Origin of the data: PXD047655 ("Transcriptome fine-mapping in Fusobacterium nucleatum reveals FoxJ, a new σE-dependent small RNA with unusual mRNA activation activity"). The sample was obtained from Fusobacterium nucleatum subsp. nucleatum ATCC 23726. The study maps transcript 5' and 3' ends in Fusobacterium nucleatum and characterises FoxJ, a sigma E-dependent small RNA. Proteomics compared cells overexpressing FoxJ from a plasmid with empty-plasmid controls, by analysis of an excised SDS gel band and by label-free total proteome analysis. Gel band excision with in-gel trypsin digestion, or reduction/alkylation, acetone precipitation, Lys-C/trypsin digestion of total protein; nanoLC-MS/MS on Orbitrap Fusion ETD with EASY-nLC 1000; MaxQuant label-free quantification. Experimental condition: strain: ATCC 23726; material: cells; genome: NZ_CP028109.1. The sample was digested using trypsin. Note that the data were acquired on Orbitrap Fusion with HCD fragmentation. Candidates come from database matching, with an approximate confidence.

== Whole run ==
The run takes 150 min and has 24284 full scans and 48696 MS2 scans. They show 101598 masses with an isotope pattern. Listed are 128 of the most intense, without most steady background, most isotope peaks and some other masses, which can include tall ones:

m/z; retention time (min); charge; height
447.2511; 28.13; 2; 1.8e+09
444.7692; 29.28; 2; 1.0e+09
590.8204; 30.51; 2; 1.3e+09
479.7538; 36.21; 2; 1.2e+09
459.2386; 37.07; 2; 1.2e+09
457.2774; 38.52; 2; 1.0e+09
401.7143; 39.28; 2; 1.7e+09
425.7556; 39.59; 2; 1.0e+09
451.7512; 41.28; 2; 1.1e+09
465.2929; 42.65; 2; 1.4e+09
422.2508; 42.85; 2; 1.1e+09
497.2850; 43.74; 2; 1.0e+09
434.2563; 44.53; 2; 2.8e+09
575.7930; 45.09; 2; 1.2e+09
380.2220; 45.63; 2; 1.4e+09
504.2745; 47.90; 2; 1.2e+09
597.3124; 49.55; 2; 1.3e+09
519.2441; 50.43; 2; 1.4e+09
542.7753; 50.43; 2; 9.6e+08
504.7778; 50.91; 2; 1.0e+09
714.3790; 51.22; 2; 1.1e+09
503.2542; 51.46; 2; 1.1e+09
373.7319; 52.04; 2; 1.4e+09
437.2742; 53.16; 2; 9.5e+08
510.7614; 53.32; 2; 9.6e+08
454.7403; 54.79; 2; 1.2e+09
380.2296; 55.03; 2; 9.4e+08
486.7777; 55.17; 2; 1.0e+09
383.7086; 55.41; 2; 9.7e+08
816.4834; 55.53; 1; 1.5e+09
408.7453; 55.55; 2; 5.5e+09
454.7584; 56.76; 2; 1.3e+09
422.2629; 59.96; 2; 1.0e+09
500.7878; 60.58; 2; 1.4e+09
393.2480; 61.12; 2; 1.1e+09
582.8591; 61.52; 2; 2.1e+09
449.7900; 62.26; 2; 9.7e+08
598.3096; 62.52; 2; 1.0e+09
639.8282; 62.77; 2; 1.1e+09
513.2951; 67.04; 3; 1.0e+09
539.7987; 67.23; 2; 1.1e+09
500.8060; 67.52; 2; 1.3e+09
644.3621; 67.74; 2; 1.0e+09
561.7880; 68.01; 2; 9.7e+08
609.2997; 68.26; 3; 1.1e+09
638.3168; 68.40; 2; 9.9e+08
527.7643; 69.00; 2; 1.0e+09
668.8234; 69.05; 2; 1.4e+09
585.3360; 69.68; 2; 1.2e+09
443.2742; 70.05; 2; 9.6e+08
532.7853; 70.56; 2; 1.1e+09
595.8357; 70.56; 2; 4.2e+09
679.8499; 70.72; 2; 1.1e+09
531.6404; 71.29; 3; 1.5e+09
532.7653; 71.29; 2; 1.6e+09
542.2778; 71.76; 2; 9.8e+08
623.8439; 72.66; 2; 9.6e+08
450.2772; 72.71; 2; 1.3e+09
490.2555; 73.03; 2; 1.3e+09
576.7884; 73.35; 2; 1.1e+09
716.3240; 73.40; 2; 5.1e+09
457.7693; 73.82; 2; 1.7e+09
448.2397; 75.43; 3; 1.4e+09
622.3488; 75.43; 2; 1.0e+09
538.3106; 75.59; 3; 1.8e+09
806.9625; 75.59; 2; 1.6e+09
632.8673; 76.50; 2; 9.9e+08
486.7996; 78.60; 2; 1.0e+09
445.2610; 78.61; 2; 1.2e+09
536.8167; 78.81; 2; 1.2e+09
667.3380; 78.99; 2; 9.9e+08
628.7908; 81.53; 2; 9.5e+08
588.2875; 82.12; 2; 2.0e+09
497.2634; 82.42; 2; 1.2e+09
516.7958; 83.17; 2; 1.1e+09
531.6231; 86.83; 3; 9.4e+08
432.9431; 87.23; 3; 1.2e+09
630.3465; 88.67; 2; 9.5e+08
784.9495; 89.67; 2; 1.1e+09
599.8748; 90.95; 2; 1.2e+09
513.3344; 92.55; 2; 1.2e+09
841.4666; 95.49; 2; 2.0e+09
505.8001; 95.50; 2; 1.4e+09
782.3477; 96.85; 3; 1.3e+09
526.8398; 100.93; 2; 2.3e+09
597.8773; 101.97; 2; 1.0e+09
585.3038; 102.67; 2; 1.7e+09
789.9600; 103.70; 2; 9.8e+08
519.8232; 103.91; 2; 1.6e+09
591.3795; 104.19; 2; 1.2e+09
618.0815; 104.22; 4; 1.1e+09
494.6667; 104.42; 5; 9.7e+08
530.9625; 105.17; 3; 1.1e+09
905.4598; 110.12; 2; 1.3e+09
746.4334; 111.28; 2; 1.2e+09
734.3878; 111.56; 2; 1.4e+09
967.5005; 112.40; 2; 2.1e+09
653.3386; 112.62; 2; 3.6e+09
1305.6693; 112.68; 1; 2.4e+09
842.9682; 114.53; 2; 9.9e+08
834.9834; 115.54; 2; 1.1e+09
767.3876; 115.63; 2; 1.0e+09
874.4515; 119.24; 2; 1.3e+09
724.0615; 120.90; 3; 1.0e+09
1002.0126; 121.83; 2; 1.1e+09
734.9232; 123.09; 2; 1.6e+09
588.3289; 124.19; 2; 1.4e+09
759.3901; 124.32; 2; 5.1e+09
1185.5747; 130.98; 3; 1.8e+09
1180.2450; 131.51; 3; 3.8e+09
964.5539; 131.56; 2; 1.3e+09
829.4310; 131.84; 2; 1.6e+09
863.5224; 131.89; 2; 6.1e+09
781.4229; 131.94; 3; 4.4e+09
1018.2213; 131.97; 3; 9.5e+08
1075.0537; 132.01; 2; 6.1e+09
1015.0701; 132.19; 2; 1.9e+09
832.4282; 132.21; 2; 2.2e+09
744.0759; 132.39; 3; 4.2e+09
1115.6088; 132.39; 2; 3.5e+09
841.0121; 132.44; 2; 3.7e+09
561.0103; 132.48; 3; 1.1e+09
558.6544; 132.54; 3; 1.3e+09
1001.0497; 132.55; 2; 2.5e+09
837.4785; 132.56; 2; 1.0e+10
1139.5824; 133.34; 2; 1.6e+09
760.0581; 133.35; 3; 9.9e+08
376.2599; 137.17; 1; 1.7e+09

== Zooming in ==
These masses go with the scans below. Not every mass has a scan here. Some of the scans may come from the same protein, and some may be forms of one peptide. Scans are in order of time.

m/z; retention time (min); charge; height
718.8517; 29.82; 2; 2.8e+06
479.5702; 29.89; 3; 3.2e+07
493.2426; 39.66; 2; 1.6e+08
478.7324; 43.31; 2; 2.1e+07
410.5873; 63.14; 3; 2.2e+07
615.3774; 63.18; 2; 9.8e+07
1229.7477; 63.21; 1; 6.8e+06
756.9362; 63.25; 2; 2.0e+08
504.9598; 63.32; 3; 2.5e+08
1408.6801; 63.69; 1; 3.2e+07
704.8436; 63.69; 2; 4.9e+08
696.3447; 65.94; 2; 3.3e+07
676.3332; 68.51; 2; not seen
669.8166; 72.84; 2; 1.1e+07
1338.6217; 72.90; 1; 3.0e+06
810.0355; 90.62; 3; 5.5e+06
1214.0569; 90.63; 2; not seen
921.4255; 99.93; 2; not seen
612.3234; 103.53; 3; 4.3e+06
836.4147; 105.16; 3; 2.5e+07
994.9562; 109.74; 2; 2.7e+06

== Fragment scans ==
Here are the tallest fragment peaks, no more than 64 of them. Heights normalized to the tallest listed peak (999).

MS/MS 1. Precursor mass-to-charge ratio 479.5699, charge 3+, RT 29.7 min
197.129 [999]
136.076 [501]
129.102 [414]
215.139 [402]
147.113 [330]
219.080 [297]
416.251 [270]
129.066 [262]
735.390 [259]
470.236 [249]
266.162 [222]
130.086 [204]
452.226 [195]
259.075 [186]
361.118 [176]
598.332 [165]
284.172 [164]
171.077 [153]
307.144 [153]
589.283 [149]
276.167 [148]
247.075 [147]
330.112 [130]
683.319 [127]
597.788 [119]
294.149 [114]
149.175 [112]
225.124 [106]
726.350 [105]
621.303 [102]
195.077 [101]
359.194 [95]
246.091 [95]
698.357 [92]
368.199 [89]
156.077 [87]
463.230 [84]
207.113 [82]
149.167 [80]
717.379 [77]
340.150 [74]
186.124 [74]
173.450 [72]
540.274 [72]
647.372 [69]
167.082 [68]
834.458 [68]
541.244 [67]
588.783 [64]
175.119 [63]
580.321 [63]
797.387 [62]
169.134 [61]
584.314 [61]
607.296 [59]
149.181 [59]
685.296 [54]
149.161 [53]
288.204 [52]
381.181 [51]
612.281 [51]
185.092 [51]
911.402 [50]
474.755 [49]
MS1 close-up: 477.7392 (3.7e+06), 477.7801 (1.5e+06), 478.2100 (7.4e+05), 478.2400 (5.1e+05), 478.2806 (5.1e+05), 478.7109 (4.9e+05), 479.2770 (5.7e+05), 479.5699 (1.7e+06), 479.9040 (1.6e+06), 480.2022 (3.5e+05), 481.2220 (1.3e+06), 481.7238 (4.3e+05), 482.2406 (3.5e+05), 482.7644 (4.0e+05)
Likeliest peptide: EIDMNVHKGEHK
Estimated confidence: almost certain
Competing matches: -
Source protein: glutamate formimidoyltransferase (ftcD, D5RBK0)
Peak assignments: y1-H2O at 129.102, y1-NH3 at 130.086, y1 at 147.113, y3(2+) at 207.113, a2 at 215.139, b2-H2O at 225.124, y2-H2O at 266.162, y2 at 284.172, b3-H2O at 340.150, y6-H2O(2+) at 359.194, DMN internal at 361.118, y6(2+) at 368.199, y4-H2O at 452.226, y4 at 470.236, y8(2+) at 474.755, y9(2+) at 540.274, y5-H2O at 580.321, y10-H2O(2+) at 588.783, y10(2+) at 597.788, y5 at 598.332, y6-H2O at 717.379, y6 at 735.390, y7 at 834.458

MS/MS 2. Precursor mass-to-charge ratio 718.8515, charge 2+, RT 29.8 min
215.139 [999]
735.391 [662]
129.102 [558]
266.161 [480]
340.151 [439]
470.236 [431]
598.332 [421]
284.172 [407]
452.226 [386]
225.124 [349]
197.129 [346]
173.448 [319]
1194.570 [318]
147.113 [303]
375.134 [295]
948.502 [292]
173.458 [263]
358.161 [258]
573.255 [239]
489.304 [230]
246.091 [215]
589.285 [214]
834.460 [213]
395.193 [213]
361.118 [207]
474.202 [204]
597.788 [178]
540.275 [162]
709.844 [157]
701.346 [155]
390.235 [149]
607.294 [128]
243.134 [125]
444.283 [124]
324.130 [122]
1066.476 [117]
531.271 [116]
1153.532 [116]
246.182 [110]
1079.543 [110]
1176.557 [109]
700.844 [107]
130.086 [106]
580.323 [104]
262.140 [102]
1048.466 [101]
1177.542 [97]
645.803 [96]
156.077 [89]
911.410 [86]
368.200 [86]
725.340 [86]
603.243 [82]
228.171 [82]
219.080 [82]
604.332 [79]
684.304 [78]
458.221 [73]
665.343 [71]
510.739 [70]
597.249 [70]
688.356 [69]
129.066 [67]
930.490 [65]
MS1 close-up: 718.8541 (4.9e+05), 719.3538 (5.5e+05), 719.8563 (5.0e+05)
Same neutral mass as scan 1, in a different charge state and at about the same time. The peaks in common include scan 1's y2, y4, y5, y6, y6(2+), y7, y9(2+) and y10(2+).
Likeliest peptide: EIDMNVHKGEHK
Estimated confidence: almost certain
Competing matches: -
Source protein: glutamate formimidoyltransferase (ftcD, D5RBK0)
Peak assignments: y1-H2O at 129.102, y1-NH3 at 130.086, y1 at 147.113, a2 at 215.139, b2-H2O at 225.124, b2 at 243.134, MN internal at 246.091, y2-H2O at 266.161, y2 at 284.172, GEH internal at 324.130, b3-H2O at 340.151, b3 at 358.161, DMN internal at 361.118, y6(2+) at 368.200, y4-H2O at 452.226, y4 at 470.236, IDMN internal at 474.202, y9-H2O(2+) at 531.271, y9(2+) at 540.275, y5-H2O at 580.323, y10(2+) at 597.788, y5 at 598.332, b5 at 603.243, b11(2+) at 645.803, b6-H2O at 684.304, parent-H2O(2+) at 709.844, y6 at 735.391, y7 at 834.460, y8-H2O at 930.490, y8 at 948.502, y9 at 1079.543, b10 at 1153.532, y10-H2O at 1176.557, y10-NH3 at 1177.542, y10 at 1194.570

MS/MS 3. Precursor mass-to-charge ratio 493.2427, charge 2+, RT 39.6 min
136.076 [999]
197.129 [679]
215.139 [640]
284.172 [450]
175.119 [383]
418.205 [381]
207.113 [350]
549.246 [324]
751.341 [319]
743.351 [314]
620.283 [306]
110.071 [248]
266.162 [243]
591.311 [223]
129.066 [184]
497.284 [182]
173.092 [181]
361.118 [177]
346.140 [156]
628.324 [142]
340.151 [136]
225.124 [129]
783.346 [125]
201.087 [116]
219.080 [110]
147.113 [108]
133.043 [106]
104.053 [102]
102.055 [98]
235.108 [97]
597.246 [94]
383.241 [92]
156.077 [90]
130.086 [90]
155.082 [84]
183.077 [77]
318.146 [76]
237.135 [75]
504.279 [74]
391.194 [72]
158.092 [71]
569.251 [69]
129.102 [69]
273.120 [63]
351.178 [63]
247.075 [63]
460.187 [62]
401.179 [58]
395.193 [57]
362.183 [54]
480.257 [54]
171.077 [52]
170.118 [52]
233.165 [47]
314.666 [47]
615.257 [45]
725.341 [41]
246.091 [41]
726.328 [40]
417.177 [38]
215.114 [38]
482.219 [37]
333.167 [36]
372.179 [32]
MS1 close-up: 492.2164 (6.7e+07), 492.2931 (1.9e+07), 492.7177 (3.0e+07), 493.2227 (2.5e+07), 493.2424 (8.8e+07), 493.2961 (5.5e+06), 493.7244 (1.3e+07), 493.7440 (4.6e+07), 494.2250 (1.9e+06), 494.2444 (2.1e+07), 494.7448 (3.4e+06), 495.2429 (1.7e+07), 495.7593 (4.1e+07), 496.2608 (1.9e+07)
Compared with scan 1, the neutral mass is about 451.22 Da lighter. Recurring here: scan 1's y1 and y2. Shifted by that mass, divided by the ion's charge: that scan's y7 to 383.241 (y3 here), y9(2+) to 314.666 (y5(2+) here), y10(2+) to 372.179 (y6(2+) here).
Likeliest peptide: EIDMNVHK
Estimated confidence: almost certain
Competing matches: -
Source protein: glutamate formimidoyltransferase (ftcD, D5RBK0)
Peak assignments: a1 at 102.055, immonium M at 104.053, immonium H at 110.071, y1-H2O at 129.102, y1-NH3 at 130.086, y1 at 147.113, a2 at 215.139, b2-H2O at 225.124, y2-H2O at 266.162, y2 at 284.172, y5(2+) at 314.666, b3-H2O at 340.151, NVH internal at 351.178, DMN internal at 361.118, y6(2+) at 372.179, y3 at 383.241, DMNV internal at 460.187, y4-NH3 at 480.257, MNVH internal at 482.219, y4 at 497.284, y5 at 628.324, y6-H2O at 725.341, y6-NH3 at 726.328, y6 at 743.351
Apparently also in the isolation window: EAYAMGADR, 2+, precursor 492.22. Ions: y1 at 175.119, b2 at 201.087, y4 at 418.205, y5 at 549.246, y6 at 620.283, y7 at 783.346

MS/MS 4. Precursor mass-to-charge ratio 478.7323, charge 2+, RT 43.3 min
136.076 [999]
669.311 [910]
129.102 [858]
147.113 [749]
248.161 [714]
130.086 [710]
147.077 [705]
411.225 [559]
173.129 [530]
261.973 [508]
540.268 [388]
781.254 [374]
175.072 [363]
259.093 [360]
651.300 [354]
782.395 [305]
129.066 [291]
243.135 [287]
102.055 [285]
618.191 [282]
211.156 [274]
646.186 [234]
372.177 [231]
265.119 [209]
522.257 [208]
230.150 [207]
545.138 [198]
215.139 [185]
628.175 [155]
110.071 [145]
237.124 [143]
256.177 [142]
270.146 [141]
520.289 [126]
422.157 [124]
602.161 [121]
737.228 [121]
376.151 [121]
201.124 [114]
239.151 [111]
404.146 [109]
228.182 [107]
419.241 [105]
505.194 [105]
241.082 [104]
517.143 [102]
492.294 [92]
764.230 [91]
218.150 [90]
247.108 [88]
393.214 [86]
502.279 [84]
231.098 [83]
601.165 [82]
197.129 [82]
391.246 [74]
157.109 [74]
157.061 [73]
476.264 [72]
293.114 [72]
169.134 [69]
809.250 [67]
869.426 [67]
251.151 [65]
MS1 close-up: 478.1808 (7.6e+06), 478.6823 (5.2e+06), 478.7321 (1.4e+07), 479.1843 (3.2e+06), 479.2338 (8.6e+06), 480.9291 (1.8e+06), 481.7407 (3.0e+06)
Likeliest peptide: SSIEEYTK
Estimated confidence: almost certain
Competing matches: -
Source protein: Phosphatidylglycerol lysyltransferase C-terminal domain-containing protein (HMPREF0397_2111, D5RFX6)
Peak assignments: immonium E at 102.055, y1-H2O at 129.102, y1-NH3 at 130.086, immonium Y at 136.076, a2 at 147.077, y1 at 147.113, b2-H2O at 157.061, SI-CO internal at 173.129, b2 at 175.072, SI internal at 201.124, IE-CO internal at 215.139, y2-H2O at 230.150, EE-CO internal at 231.098, YT-CO internal at 237.124, EE-H2O internal at 241.082, IE internal at 243.135, YT-H2O internal at 247.108, y2 at 248.161, EE internal at 259.093, YT internal at 265.119, b3-H2O at 270.146, EY internal at 293.114, IEE internal at 372.177, y3-H2O at 393.214, EEY-H2O internal at 404.146, y3 at 411.225, EEY internal at 422.157, y4-H2O at 522.257, y4 at 540.268, y5-H2O at 651.300, y5 at 669.311, y6 at 782.395, y7 at 869.426

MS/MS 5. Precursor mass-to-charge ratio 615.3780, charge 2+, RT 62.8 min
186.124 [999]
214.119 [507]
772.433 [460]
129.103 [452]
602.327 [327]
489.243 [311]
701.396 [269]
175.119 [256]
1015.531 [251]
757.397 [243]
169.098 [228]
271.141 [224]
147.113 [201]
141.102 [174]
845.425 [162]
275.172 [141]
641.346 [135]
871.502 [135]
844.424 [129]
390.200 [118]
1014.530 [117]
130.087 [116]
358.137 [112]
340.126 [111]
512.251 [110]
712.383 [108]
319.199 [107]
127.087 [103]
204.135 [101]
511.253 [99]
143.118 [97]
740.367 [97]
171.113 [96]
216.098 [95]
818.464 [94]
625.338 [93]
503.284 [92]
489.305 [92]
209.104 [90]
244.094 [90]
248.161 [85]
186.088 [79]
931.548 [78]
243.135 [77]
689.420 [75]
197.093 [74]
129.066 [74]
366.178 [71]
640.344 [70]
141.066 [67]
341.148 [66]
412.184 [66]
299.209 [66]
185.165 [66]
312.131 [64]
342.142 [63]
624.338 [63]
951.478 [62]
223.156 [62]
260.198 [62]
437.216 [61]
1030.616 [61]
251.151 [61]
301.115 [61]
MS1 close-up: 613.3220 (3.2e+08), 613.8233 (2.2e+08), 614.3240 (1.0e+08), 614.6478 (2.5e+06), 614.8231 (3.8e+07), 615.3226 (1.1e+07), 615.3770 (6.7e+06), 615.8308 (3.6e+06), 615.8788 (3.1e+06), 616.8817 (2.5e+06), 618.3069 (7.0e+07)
Likeliest peptide: KAVIESIGIATK
Estimated confidence: highly likely
Competing matches: -
Source protein: glutamate formimidoyltransferase (ftcD, D5RBK0)
Peak assignments: y1-H2O at 129.103, y1-NH3 at 130.087, y1 at 147.113, y2 at 248.161, b3 at 299.209, y3 at 319.199, y5 at 489.305, y7 at 689.420, y8 at 818.464, y9 at 931.548, y10 at 1030.616
Apparently also in the isolation window: GGAGDVAVLGAADR, 2+, precursor 614.82. Ions: y1 at 175.119, b3 at 186.088, b5 at 358.137, y5 at 489.243, y6 at 602.327, y7 at 701.396, y8 at 772.433, y9 at 871.502

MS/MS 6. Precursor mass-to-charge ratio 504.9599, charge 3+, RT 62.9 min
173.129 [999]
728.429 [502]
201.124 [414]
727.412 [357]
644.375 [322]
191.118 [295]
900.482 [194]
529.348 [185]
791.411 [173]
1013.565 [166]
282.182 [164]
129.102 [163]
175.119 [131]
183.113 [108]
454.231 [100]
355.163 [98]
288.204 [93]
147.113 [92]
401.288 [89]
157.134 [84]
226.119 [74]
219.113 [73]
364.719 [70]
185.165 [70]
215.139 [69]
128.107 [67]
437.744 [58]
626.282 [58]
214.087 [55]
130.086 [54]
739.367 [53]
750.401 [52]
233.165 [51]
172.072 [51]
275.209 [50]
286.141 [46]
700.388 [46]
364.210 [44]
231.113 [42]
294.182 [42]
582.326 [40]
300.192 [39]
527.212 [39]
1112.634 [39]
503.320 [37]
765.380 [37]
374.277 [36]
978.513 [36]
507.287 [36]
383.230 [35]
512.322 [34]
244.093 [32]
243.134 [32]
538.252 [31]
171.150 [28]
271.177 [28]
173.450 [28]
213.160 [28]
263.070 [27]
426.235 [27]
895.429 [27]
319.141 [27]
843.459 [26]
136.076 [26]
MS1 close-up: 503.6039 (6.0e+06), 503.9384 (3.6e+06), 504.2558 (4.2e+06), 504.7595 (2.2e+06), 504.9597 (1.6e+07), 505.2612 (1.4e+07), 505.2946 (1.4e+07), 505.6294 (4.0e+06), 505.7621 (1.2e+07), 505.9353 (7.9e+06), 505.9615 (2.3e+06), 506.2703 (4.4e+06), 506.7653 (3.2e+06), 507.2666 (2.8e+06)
Likeliest peptide: TVVTVLGDPQEVKK
Estimated confidence: almost certain
Competing matches: -
Source protein: glutamate formimidoyltransferase (ftcD, D5RBK0)
Peak assignments: y1-H2O at 129.102, y1-NH3 at 130.086, y1 at 147.113, a2 at 173.129, b2-H2O at 183.113, VL-CO internal at 185.165, b2 at 201.124, VL internal at 213.160, PQ internal at 226.119, y2 at 275.209, b3-H2O at 282.182, LGD internal at 286.141, b3 at 300.192, PQE internal at 355.163, y6(2+) at 364.719, y3 at 374.277, b4-H2O at 383.230, PQEV internal at 454.231, y4 at 503.320, y9(2+) at 507.287, PQEVK internal at 582.326, y6 at 728.429, y7 at 843.459, y8 at 900.482, y9 at 1013.565, y10 at 1112.634

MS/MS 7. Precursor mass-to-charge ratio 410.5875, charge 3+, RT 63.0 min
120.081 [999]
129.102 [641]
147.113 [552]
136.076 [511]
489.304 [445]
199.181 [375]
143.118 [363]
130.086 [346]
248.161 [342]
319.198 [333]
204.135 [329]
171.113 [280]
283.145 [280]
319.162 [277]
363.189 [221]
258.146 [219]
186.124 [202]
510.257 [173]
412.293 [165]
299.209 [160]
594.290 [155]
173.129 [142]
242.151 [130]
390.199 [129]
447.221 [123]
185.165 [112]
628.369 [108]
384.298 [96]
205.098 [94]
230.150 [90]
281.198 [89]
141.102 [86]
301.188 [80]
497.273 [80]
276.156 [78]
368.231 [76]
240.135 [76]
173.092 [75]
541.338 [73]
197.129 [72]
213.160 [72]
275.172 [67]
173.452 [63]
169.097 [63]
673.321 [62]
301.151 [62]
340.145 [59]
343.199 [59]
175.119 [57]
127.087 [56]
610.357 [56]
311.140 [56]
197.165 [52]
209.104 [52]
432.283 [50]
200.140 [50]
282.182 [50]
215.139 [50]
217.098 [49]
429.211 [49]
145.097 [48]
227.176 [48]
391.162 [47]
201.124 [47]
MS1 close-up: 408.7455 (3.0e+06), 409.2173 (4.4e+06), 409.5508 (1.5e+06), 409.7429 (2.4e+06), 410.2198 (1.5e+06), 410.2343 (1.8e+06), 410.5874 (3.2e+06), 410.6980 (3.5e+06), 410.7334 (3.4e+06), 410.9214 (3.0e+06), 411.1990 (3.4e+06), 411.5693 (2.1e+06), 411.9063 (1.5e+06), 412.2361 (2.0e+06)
Same neutral mass as scan 5, in a different charge state and at about the same time. Shared peaks include that scan's b3, y1, y2, y3 and y5.
Likeliest peptide: KAVIESIGIATK
Estimated confidence: almost certain
Competing matches: -
Source protein: glutamate formimidoyltransferase (ftcD, D5RBK0)
Peak assignments: y1-H2O at 129.102, y1-NH3 at 130.086, b3-H2O(2+) at 141.102, y1 at 147.113, b2 at 200.140, y2-H2O at 230.150, SIG-H2O internal at 240.135, GIA internal at 242.151, y2 at 248.161, SIG internal at 258.146, b3-H2O at 281.198, b3-NH3 at 282.182, b3 at 299.209, y3-H2O at 301.188, y3 at 319.198, GIAT internal at 343.199, a4 at 384.298, b4 at 412.293, y4 at 432.283, y5 at 489.304, b5 at 541.338, b6-H2O at 610.357, b6 at 628.369

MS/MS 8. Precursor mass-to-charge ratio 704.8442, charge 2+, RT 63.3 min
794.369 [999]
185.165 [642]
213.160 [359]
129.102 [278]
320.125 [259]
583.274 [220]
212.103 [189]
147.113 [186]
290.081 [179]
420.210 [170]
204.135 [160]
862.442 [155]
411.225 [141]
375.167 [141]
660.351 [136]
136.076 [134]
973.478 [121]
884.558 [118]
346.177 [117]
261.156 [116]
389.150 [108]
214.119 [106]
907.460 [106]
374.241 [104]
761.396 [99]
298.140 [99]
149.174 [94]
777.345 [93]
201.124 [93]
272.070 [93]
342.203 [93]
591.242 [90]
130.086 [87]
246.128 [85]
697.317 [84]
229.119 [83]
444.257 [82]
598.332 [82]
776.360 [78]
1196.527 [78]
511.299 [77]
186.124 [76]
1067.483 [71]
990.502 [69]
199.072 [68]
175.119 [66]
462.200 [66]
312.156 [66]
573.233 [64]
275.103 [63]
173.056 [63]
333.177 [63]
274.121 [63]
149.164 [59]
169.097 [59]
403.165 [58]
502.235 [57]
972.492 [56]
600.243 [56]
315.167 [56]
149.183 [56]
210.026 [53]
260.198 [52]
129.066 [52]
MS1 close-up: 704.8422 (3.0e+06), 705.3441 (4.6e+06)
Likeliest peptide: IVEC[+57.0215]IPNYSEGK
Estimated confidence: almost certain
Competing matches: -
Source protein: glutamate formimidoyltransferase (ftcD, D5RBK0)
Peak assignments: y1-H2O at 129.102, y1-NH3 at 130.086, immonium Y at 136.076, y1 at 147.113, a2 at 185.165, y2-H2O at 186.124, VE-CO internal at 201.124, y2 at 204.135, PN internal at 212.103, b2 at 213.160, VE internal at 229.119, C[+57.0215]I-CO internal at 246.128, EC[+57.0215]-H2O internal at 272.070, C[+57.0215]I internal at 274.121, EC[+57.0215] internal at 290.081, y3-H2O at 315.167, y3 at 333.177, b3 at 342.203, PNY internal at 375.167, VEC[+57.0215] internal at 389.150, EC[+57.0215]I internal at 403.165, y4 at 420.210, PNYS internal at 462.200, b4 at 502.235, y5 at 583.274, PNYSE internal at 591.242, y6 at 697.317, y7-H2O at 776.360, y7-NH3 at 777.345, y7 at 794.369, y8 at 907.460, y9 at 1067.483, y10 at 1196.527

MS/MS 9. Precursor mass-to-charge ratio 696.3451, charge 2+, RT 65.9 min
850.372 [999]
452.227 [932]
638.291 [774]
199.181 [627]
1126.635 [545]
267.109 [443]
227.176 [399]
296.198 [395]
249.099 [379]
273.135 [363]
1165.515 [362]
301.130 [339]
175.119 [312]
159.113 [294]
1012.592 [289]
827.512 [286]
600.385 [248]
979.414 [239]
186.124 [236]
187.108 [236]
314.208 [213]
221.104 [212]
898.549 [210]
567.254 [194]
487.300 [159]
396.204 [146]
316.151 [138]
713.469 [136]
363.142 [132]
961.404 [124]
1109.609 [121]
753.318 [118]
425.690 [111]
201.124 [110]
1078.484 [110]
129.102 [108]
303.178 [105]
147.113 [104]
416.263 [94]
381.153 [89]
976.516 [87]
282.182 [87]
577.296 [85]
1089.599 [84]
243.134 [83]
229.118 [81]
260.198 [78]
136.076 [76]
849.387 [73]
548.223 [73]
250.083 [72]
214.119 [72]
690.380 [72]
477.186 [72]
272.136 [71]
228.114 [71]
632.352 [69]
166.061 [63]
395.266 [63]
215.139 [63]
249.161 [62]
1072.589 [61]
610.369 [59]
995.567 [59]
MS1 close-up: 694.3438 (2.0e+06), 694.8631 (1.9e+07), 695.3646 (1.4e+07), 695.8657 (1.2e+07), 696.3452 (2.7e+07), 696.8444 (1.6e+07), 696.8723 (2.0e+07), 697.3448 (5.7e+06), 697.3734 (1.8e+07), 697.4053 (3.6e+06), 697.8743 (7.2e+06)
Likeliest peptide: LLSVEPDAN[+0.9840]YNR
Estimated confidence: almost certain
Competing matches: -
Source protein: glutamate formimidoyltransferase (ftcD, D5RBK0)
Peak assignments: immonium Y at 136.076, SV-CO internal at 159.113, y1 at 175.119, SV internal at 187.108, a2 at 199.181, LS internal at 201.124, b2 at 227.176, VE internal at 229.118, y2-NH3 at 272.136, b3-H2O at 296.198, b3 at 314.208, SVE internal at 316.151, b4-H2O at 395.266, y7(2+) at 425.690, y3 at 452.227, y4 at 567.254, y5 at 638.291, y6 at 753.318, y7 at 850.372, y8-H2O at 961.404, y8 at 979.414, y9 at 1078.484, y10 at 1165.515

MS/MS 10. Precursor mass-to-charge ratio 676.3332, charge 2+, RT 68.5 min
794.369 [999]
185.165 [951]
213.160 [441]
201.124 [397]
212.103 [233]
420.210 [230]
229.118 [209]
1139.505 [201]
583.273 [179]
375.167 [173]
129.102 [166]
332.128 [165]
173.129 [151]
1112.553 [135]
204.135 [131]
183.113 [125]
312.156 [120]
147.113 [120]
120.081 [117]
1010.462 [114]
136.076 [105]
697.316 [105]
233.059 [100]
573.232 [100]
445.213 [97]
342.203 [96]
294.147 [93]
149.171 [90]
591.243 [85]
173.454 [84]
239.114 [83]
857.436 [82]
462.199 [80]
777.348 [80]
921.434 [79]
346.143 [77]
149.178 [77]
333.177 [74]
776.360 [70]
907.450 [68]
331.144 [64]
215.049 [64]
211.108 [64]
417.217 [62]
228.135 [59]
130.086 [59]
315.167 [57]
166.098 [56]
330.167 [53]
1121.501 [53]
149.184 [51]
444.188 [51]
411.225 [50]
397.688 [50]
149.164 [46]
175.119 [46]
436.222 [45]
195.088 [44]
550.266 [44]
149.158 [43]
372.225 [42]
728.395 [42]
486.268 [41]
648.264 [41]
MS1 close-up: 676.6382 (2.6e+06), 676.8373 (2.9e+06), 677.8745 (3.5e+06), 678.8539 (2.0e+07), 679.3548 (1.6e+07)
Relative to scan 8, the neutral mass is about 57.02 Da lighter. The peaks in common include scan 8's y1, y2, y3, y4, y5, y6, y7 and y8. Shifted by that mass: that scan's b4 to 445.213, y9 to 1010.462, y10 to 1139.505.
Likeliest peptide: IVECIPNYSEGK
Estimated confidence: almost certain
Competing matches: -
Source protein: glutamate formimidoyltransferase (ftcD, D5RBK0)
Peak assignments: y1-H2O at 129.102, y1-NH3 at 130.086, immonium Y at 136.076, y1 at 147.113, a2 at 185.165, VE-CO internal at 201.124, y2 at 204.135, VE-H2O internal at 211.108, PN internal at 212.103, b2 at 213.160, EC-H2O internal at 215.049, VE internal at 229.118, EC internal at 233.059, y3-H2O at 315.167, VEC internal at 332.128, y3 at 333.177, b3 at 342.203, ECI internal at 346.143, PNY internal at 375.167, y7(2+) at 397.688, a4 at 417.217, y4 at 420.210, b4 at 445.213, PNYS internal at 462.199, y5 at 583.273, PNYSE internal at 591.243, PNYSEG internal at 648.264, y6 at 697.316, y7-H2O at 776.360, y7-NH3 at 777.348, y7 at 794.369, y8 at 907.450, y9 at 1010.462, y10-H2O at 1121.501, y10 at 1139.505

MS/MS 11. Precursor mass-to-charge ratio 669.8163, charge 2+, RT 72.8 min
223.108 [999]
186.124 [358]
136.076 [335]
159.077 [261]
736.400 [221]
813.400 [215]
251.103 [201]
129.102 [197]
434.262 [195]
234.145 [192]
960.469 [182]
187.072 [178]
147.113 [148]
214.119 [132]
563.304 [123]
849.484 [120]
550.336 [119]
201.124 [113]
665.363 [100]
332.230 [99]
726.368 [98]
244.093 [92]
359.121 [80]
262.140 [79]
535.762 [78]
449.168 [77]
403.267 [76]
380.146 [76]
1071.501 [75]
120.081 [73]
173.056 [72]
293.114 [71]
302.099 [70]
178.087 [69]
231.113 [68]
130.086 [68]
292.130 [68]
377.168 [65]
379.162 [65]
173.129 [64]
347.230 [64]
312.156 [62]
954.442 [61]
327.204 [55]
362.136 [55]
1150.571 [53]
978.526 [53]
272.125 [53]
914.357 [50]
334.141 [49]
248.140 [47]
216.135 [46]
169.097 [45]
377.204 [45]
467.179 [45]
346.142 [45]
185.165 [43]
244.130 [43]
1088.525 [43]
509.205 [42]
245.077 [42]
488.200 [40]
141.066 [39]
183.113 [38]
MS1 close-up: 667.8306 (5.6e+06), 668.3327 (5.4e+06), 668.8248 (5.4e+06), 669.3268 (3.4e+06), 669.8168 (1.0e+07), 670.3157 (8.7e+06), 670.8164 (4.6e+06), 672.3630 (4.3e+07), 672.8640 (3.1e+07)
Likeliest peptide: SYQFSYESISK
Estimated confidence: almost certain
Competing matches: -
Source protein: Phosphatidylglycerol lysyltransferase C-terminal domain-containing protein (HMPREF0397_2111, D5RFX6)
Peak assignments: immonium F at 120.081, y1-H2O at 129.102, y1-NH3 at 130.086, immonium Y at 136.076, y1 at 147.113, SI-CO internal at 173.129, SI-H2O internal at 183.113, SI internal at 201.124, y2-H2O at 216.135, a2 at 223.108, y2 at 234.145, b2 at 251.103, YQ internal at 292.130, YE internal at 293.114, y3 at 347.230, b3-NH3 at 362.136, b3 at 379.162, SYE internal at 380.146, y4 at 434.262, SYES internal at 467.179, b4-NH3 at 509.205, y9-H2O(2+) at 535.762, y5 at 563.304, y6 at 726.368, y7 at 813.400, y8 at 960.469, y9-NH3 at 1071.501, y9 at 1088.525
Apparently also in the isolation window: DAGDELADFAGKK, 2+, precursor 668.82. Ions: b2 at 187.072, b3 at 244.093, y3 at 332.230, b4 at 359.121, y4 at 403.267, y5 at 550.336, y6 at 665.363, y7 at 736.400, y8 at 849.484, y9 at 978.526, y11 at 1150.571

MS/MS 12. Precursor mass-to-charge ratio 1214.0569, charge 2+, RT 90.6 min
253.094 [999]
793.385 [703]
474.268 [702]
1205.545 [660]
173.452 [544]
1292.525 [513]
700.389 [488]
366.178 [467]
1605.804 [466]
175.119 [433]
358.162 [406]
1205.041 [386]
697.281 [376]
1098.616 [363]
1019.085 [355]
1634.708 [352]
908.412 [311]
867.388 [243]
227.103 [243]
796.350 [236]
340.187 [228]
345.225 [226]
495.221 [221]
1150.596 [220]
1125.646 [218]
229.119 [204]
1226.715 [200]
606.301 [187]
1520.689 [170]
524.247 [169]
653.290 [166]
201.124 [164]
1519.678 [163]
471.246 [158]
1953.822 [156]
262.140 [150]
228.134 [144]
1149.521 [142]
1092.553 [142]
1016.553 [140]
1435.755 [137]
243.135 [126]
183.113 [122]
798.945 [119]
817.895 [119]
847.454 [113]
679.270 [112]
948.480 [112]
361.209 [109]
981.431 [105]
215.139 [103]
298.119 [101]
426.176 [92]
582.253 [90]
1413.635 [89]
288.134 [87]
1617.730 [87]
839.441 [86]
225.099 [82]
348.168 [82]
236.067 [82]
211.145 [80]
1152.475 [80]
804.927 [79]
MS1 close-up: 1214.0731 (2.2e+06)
Likeliest peptide: EWQGYELVNREDDFGDEGLR
Estimated confidence: highly likely
Competing matches: -
Source protein: Phosphatidylglycerol lysyltransferase C-terminal domain-containing protein (HMPREF0397_2111, D5RFX6)
Peak assignments: y1 at 175.119, a2 at 288.134, b2-H2O at 298.119, y3 at 345.225, b3-H2O at 426.176, y4 at 474.268, y7 at 793.385, y14(2+) at 817.895, y8 at 908.412, y19(2+) at 1149.521, y10 at 1152.475, parent-H2O(2+) at 1205.041, parent-NH3(2+) at 1205.545, b12 at 1519.678, b12 isotope at 1520.689, b13 at 1634.708, b16 at 1953.822
Apparently also in the isolation window: DHIESDVANDAINANFPEIVDK, 2+, precursor 1213.58. Ions: b2 at 253.094, y2 at 262.140, y3 at 361.209, b3 at 366.178, b4 at 495.221, b5 at 582.253, b6 at 697.281, y6 at 700.389, b7 at 796.350, y7 at 847.454, b8 at 867.388, b9 at 981.431

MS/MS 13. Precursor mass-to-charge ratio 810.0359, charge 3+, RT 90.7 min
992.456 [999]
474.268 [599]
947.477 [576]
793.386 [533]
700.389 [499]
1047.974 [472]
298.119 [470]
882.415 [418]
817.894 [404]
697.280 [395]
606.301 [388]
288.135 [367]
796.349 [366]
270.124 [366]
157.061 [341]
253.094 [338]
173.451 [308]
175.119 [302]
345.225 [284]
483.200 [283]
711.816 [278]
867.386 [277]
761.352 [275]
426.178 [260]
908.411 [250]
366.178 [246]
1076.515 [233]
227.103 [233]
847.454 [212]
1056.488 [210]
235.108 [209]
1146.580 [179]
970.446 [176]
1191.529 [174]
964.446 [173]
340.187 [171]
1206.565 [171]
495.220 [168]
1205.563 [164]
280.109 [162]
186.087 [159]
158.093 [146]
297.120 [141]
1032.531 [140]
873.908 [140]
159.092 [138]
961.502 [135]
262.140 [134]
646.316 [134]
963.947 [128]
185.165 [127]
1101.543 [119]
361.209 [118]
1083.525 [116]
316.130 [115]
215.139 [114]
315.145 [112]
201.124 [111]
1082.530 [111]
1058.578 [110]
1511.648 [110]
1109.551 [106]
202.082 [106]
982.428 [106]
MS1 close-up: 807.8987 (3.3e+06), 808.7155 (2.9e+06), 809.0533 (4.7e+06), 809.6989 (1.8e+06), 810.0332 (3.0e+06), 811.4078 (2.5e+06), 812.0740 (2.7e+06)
Likeliest peptide: EWQGYELVNREDDFGDEGLR as its M+1 isotope
Estimated confidence: almost certain
Competing matches: -
Source protein: Phosphatidylglycerol lysyltransferase C-terminal domain-containing protein (HMPREF0397_2111, D5RFX6)
Peak assignments: y1-NH3 at 158.093, immonium W at 159.092, y1 at 175.119, QG internal at 186.087, a2 at 288.135, b2-H2O at 298.119, y6-NH3(2+) at 315.145, b2 at 316.130, y3 at 345.225, b3-H2O at 426.178, y4 at 474.268, b4-H2O at 483.200, y6 at 646.316, y12(2+) at 711.816, y13(2+) at 761.352, y7 at 793.386, y14(2+) at 817.894, y15-NH3(2+) at 873.908, y15(2+) at 882.415, y8 at 908.411, y16(2+) at 963.947, y16(2+) isotope at 964.446, y17(2+) at 992.456, y18-NH3(2+) at 1047.974, y18(2+) at 1056.488

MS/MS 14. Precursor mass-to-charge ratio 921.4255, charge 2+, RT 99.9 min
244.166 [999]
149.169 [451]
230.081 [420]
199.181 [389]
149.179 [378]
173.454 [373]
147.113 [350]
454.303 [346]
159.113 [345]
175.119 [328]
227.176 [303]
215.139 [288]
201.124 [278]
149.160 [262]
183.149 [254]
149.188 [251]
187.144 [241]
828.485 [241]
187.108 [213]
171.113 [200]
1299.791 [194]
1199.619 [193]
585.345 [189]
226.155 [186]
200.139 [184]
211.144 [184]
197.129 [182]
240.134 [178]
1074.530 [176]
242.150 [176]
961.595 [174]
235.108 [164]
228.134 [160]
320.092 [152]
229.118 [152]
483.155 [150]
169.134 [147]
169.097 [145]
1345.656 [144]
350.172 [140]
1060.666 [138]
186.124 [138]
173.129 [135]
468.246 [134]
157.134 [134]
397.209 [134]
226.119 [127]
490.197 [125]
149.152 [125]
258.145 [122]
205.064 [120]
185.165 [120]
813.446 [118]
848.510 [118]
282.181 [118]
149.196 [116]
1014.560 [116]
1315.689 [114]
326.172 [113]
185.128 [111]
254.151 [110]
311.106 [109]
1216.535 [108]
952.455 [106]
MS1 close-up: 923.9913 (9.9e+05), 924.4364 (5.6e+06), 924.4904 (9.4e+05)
Likeliest peptide: SVYM[+15.9949]GDVYYYMPIPK
Estimated confidence: almost certain
Competing matches: -
Source protein: Phosphatidylglycerol lysyltransferase C-terminal domain-containing protein (HMPREF0397_2111, D5RFX6)
Peak assignments: y1 at 147.113, a2 at 159.113, b2-H2O at 169.097, b2 at 187.108, y2-H2O at 226.155, y2 at 244.166, M[+15.9949]GD internal at 320.092, b3 at 350.172, y4 at 454.303, YM[+15.9949]GD internal at 483.155, YYY internal at 490.197, y5 at 585.345, y8 at 1074.530, y11 at 1345.656

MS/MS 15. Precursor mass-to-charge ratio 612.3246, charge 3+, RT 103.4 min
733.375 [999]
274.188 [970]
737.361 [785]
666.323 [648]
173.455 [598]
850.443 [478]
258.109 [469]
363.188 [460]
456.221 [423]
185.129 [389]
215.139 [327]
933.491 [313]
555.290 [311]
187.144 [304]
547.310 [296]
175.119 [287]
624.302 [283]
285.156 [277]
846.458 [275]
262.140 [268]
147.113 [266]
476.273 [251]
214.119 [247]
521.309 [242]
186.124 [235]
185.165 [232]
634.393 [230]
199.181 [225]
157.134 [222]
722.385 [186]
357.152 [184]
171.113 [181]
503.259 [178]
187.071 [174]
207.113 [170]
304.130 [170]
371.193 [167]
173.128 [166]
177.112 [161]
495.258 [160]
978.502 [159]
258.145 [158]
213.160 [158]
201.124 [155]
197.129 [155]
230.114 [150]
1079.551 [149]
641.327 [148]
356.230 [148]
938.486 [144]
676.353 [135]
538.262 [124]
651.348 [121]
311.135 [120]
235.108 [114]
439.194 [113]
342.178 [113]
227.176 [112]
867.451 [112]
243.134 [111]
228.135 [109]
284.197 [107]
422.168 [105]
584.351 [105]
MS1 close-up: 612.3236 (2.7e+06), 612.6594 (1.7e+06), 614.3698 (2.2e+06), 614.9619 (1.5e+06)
Likeliest peptide: VNNQVIAYSLGEALTDK
Estimated confidence: almost certain
Competing matches: -
Source protein: Phosphatidylglycerol lysyltransferase C-terminal domain-containing protein (HMPREF0397_2111, D5RFX6)
Peak assignments: y1 at 147.113, a2 at 186.124, b2 at 214.119, GEA internal at 258.109, SLG internal at 258.145, y2 at 262.140, VIA internal at 284.197, b3-NH3 at 311.135, NQV internal at 342.178, NNQ internal at 357.152, y3 at 363.188, LGEA internal at 371.193, b4-NH3 at 439.194, b4 at 456.221, y4 at 476.273, b5-NH3 at 538.262, y5 at 547.310, b5 at 555.290, b6-NH3 at 651.348, y6 at 676.353, b7-NH3 at 722.385, y7 at 733.375, y8 at 846.458, y9 at 933.491

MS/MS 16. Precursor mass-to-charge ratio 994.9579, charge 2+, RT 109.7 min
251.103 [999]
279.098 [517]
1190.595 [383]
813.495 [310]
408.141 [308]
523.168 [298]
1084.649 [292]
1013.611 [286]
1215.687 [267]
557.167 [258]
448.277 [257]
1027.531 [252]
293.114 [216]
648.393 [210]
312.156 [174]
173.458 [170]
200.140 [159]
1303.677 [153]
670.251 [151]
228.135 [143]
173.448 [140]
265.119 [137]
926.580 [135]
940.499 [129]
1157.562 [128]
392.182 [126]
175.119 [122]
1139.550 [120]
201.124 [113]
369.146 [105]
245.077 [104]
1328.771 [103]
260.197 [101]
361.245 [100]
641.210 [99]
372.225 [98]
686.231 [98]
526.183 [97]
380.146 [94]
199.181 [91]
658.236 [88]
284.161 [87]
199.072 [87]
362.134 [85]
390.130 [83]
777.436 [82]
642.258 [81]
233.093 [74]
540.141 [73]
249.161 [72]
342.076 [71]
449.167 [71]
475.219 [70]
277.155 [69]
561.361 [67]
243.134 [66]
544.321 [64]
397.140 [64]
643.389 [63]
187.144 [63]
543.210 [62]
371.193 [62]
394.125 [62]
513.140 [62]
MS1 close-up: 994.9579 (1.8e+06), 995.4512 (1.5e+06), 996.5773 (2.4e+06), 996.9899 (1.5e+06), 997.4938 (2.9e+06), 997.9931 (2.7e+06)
Likeliest peptide: DYEDYIYSYESLSTLK
Estimated confidence: almost certain
Competing matches: -
Source protein: Phosphatidylglycerol lysyltransferase C-terminal domain-containing protein (HMPREF0397_2111, D5RFX6)
Peak assignments: SL internal at 201.124, ED internal at 245.077, YI-CO internal at 249.161, a2 at 251.103, y2 at 260.197, YE-CO internal at 265.119, YI internal at 277.155, b2 at 279.098, YE internal at 293.114, y3 at 361.245, a3 at 380.146, b3-H2O at 390.130, DYI internal at 392.182, b3 at 408.141, y4 at 448.277, b4 at 523.168, YSYE internal at 543.210, y5 at 561.361, y6 at 648.393, a5 at 658.236, b5 at 686.231, y7 at 777.436, y8 at 940.499, y9 at 1027.531, y10 at 1190.595, y11 at 1303.677

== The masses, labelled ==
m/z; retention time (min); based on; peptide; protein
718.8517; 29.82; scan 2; EIDMNVHKGEHK; ftcD
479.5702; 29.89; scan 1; EIDMNVHKGEHK; ftcD
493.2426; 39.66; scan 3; EIDMNVHK; ftcD
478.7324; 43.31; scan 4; SSIEEYTK; Phosphatidylglycerol lysyltransferase C-terminal domain-containing protein (D5RFX6)
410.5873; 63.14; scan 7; KAVIESIGIATK; ftcD
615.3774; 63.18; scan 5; KAVIESIGIATK; ftcD
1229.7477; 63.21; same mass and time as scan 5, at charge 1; KAVIESIGIATK; ftcD
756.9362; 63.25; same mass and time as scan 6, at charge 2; TVVTVLGDPQEVKK; ftcD
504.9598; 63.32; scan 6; TVVTVLGDPQEVKK; ftcD
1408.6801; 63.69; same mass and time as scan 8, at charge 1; IVEC[+57.0215]IPNYSEGK; ftcD
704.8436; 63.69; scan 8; IVEC[+57.0215]IPNYSEGK; ftcD
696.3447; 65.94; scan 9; LLSVEPDAN[+0.9840]YNR; ftcD
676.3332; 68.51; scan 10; IVECIPNYSEGK; ftcD
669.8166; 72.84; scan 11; SYQFSYESISK; Phosphatidylglycerol lysyltransferase C-terminal domain-containing protein (D5RFX6)
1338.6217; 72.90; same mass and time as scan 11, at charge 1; SYQFSYESISK; Phosphatidylglycerol lysyltransferase C-terminal domain-containing protein (D5RFX6)
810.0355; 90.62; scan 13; EWQGYELVNREDDFGDEGLR as its M+1 isotope; Phosphatidylglycerol lysyltransferase C-terminal domain-containing protein (D5RFX6)
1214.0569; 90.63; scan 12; EWQGYELVNREDDFGDEGLR; Phosphatidylglycerol lysyltransferase C-terminal domain-containing protein (D5RFX6)
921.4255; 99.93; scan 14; SVYM[+15.9949]GDVYYYMPIPK; Phosphatidylglycerol lysyltransferase C-terminal domain-containing protein (D5RFX6)
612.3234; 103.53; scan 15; VNNQVIAYSLGEALTDK; Phosphatidylglycerol lysyltransferase C-terminal domain-containing protein (D5RFX6)
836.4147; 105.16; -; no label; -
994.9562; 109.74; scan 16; DYEDYIYSYESLSTLK; Phosphatidylglycerol lysyltransferase C-terminal domain-containing protein (D5RFX6)

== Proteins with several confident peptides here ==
- Scans 1, 2, 3, 5, 6, 7, 8, 9 and 10: 6 peptides of glutamate formimidoyltransferase (ftcD, D5RBK0). These scans cover residues 4-15 and 35-83 of its 321 residues.
- Scans 4, 11, 12, 13, 14, 15 and 16: 6 peptides of Phosphatidylglycerol lysyltransferase C-terminal domain-containing protein (HMPREF0397_2111, D5RFX6). These scans cover residues 11-18, 53-67, 113-128, 145-155, 206-222 and 250-269 of its 290 residues.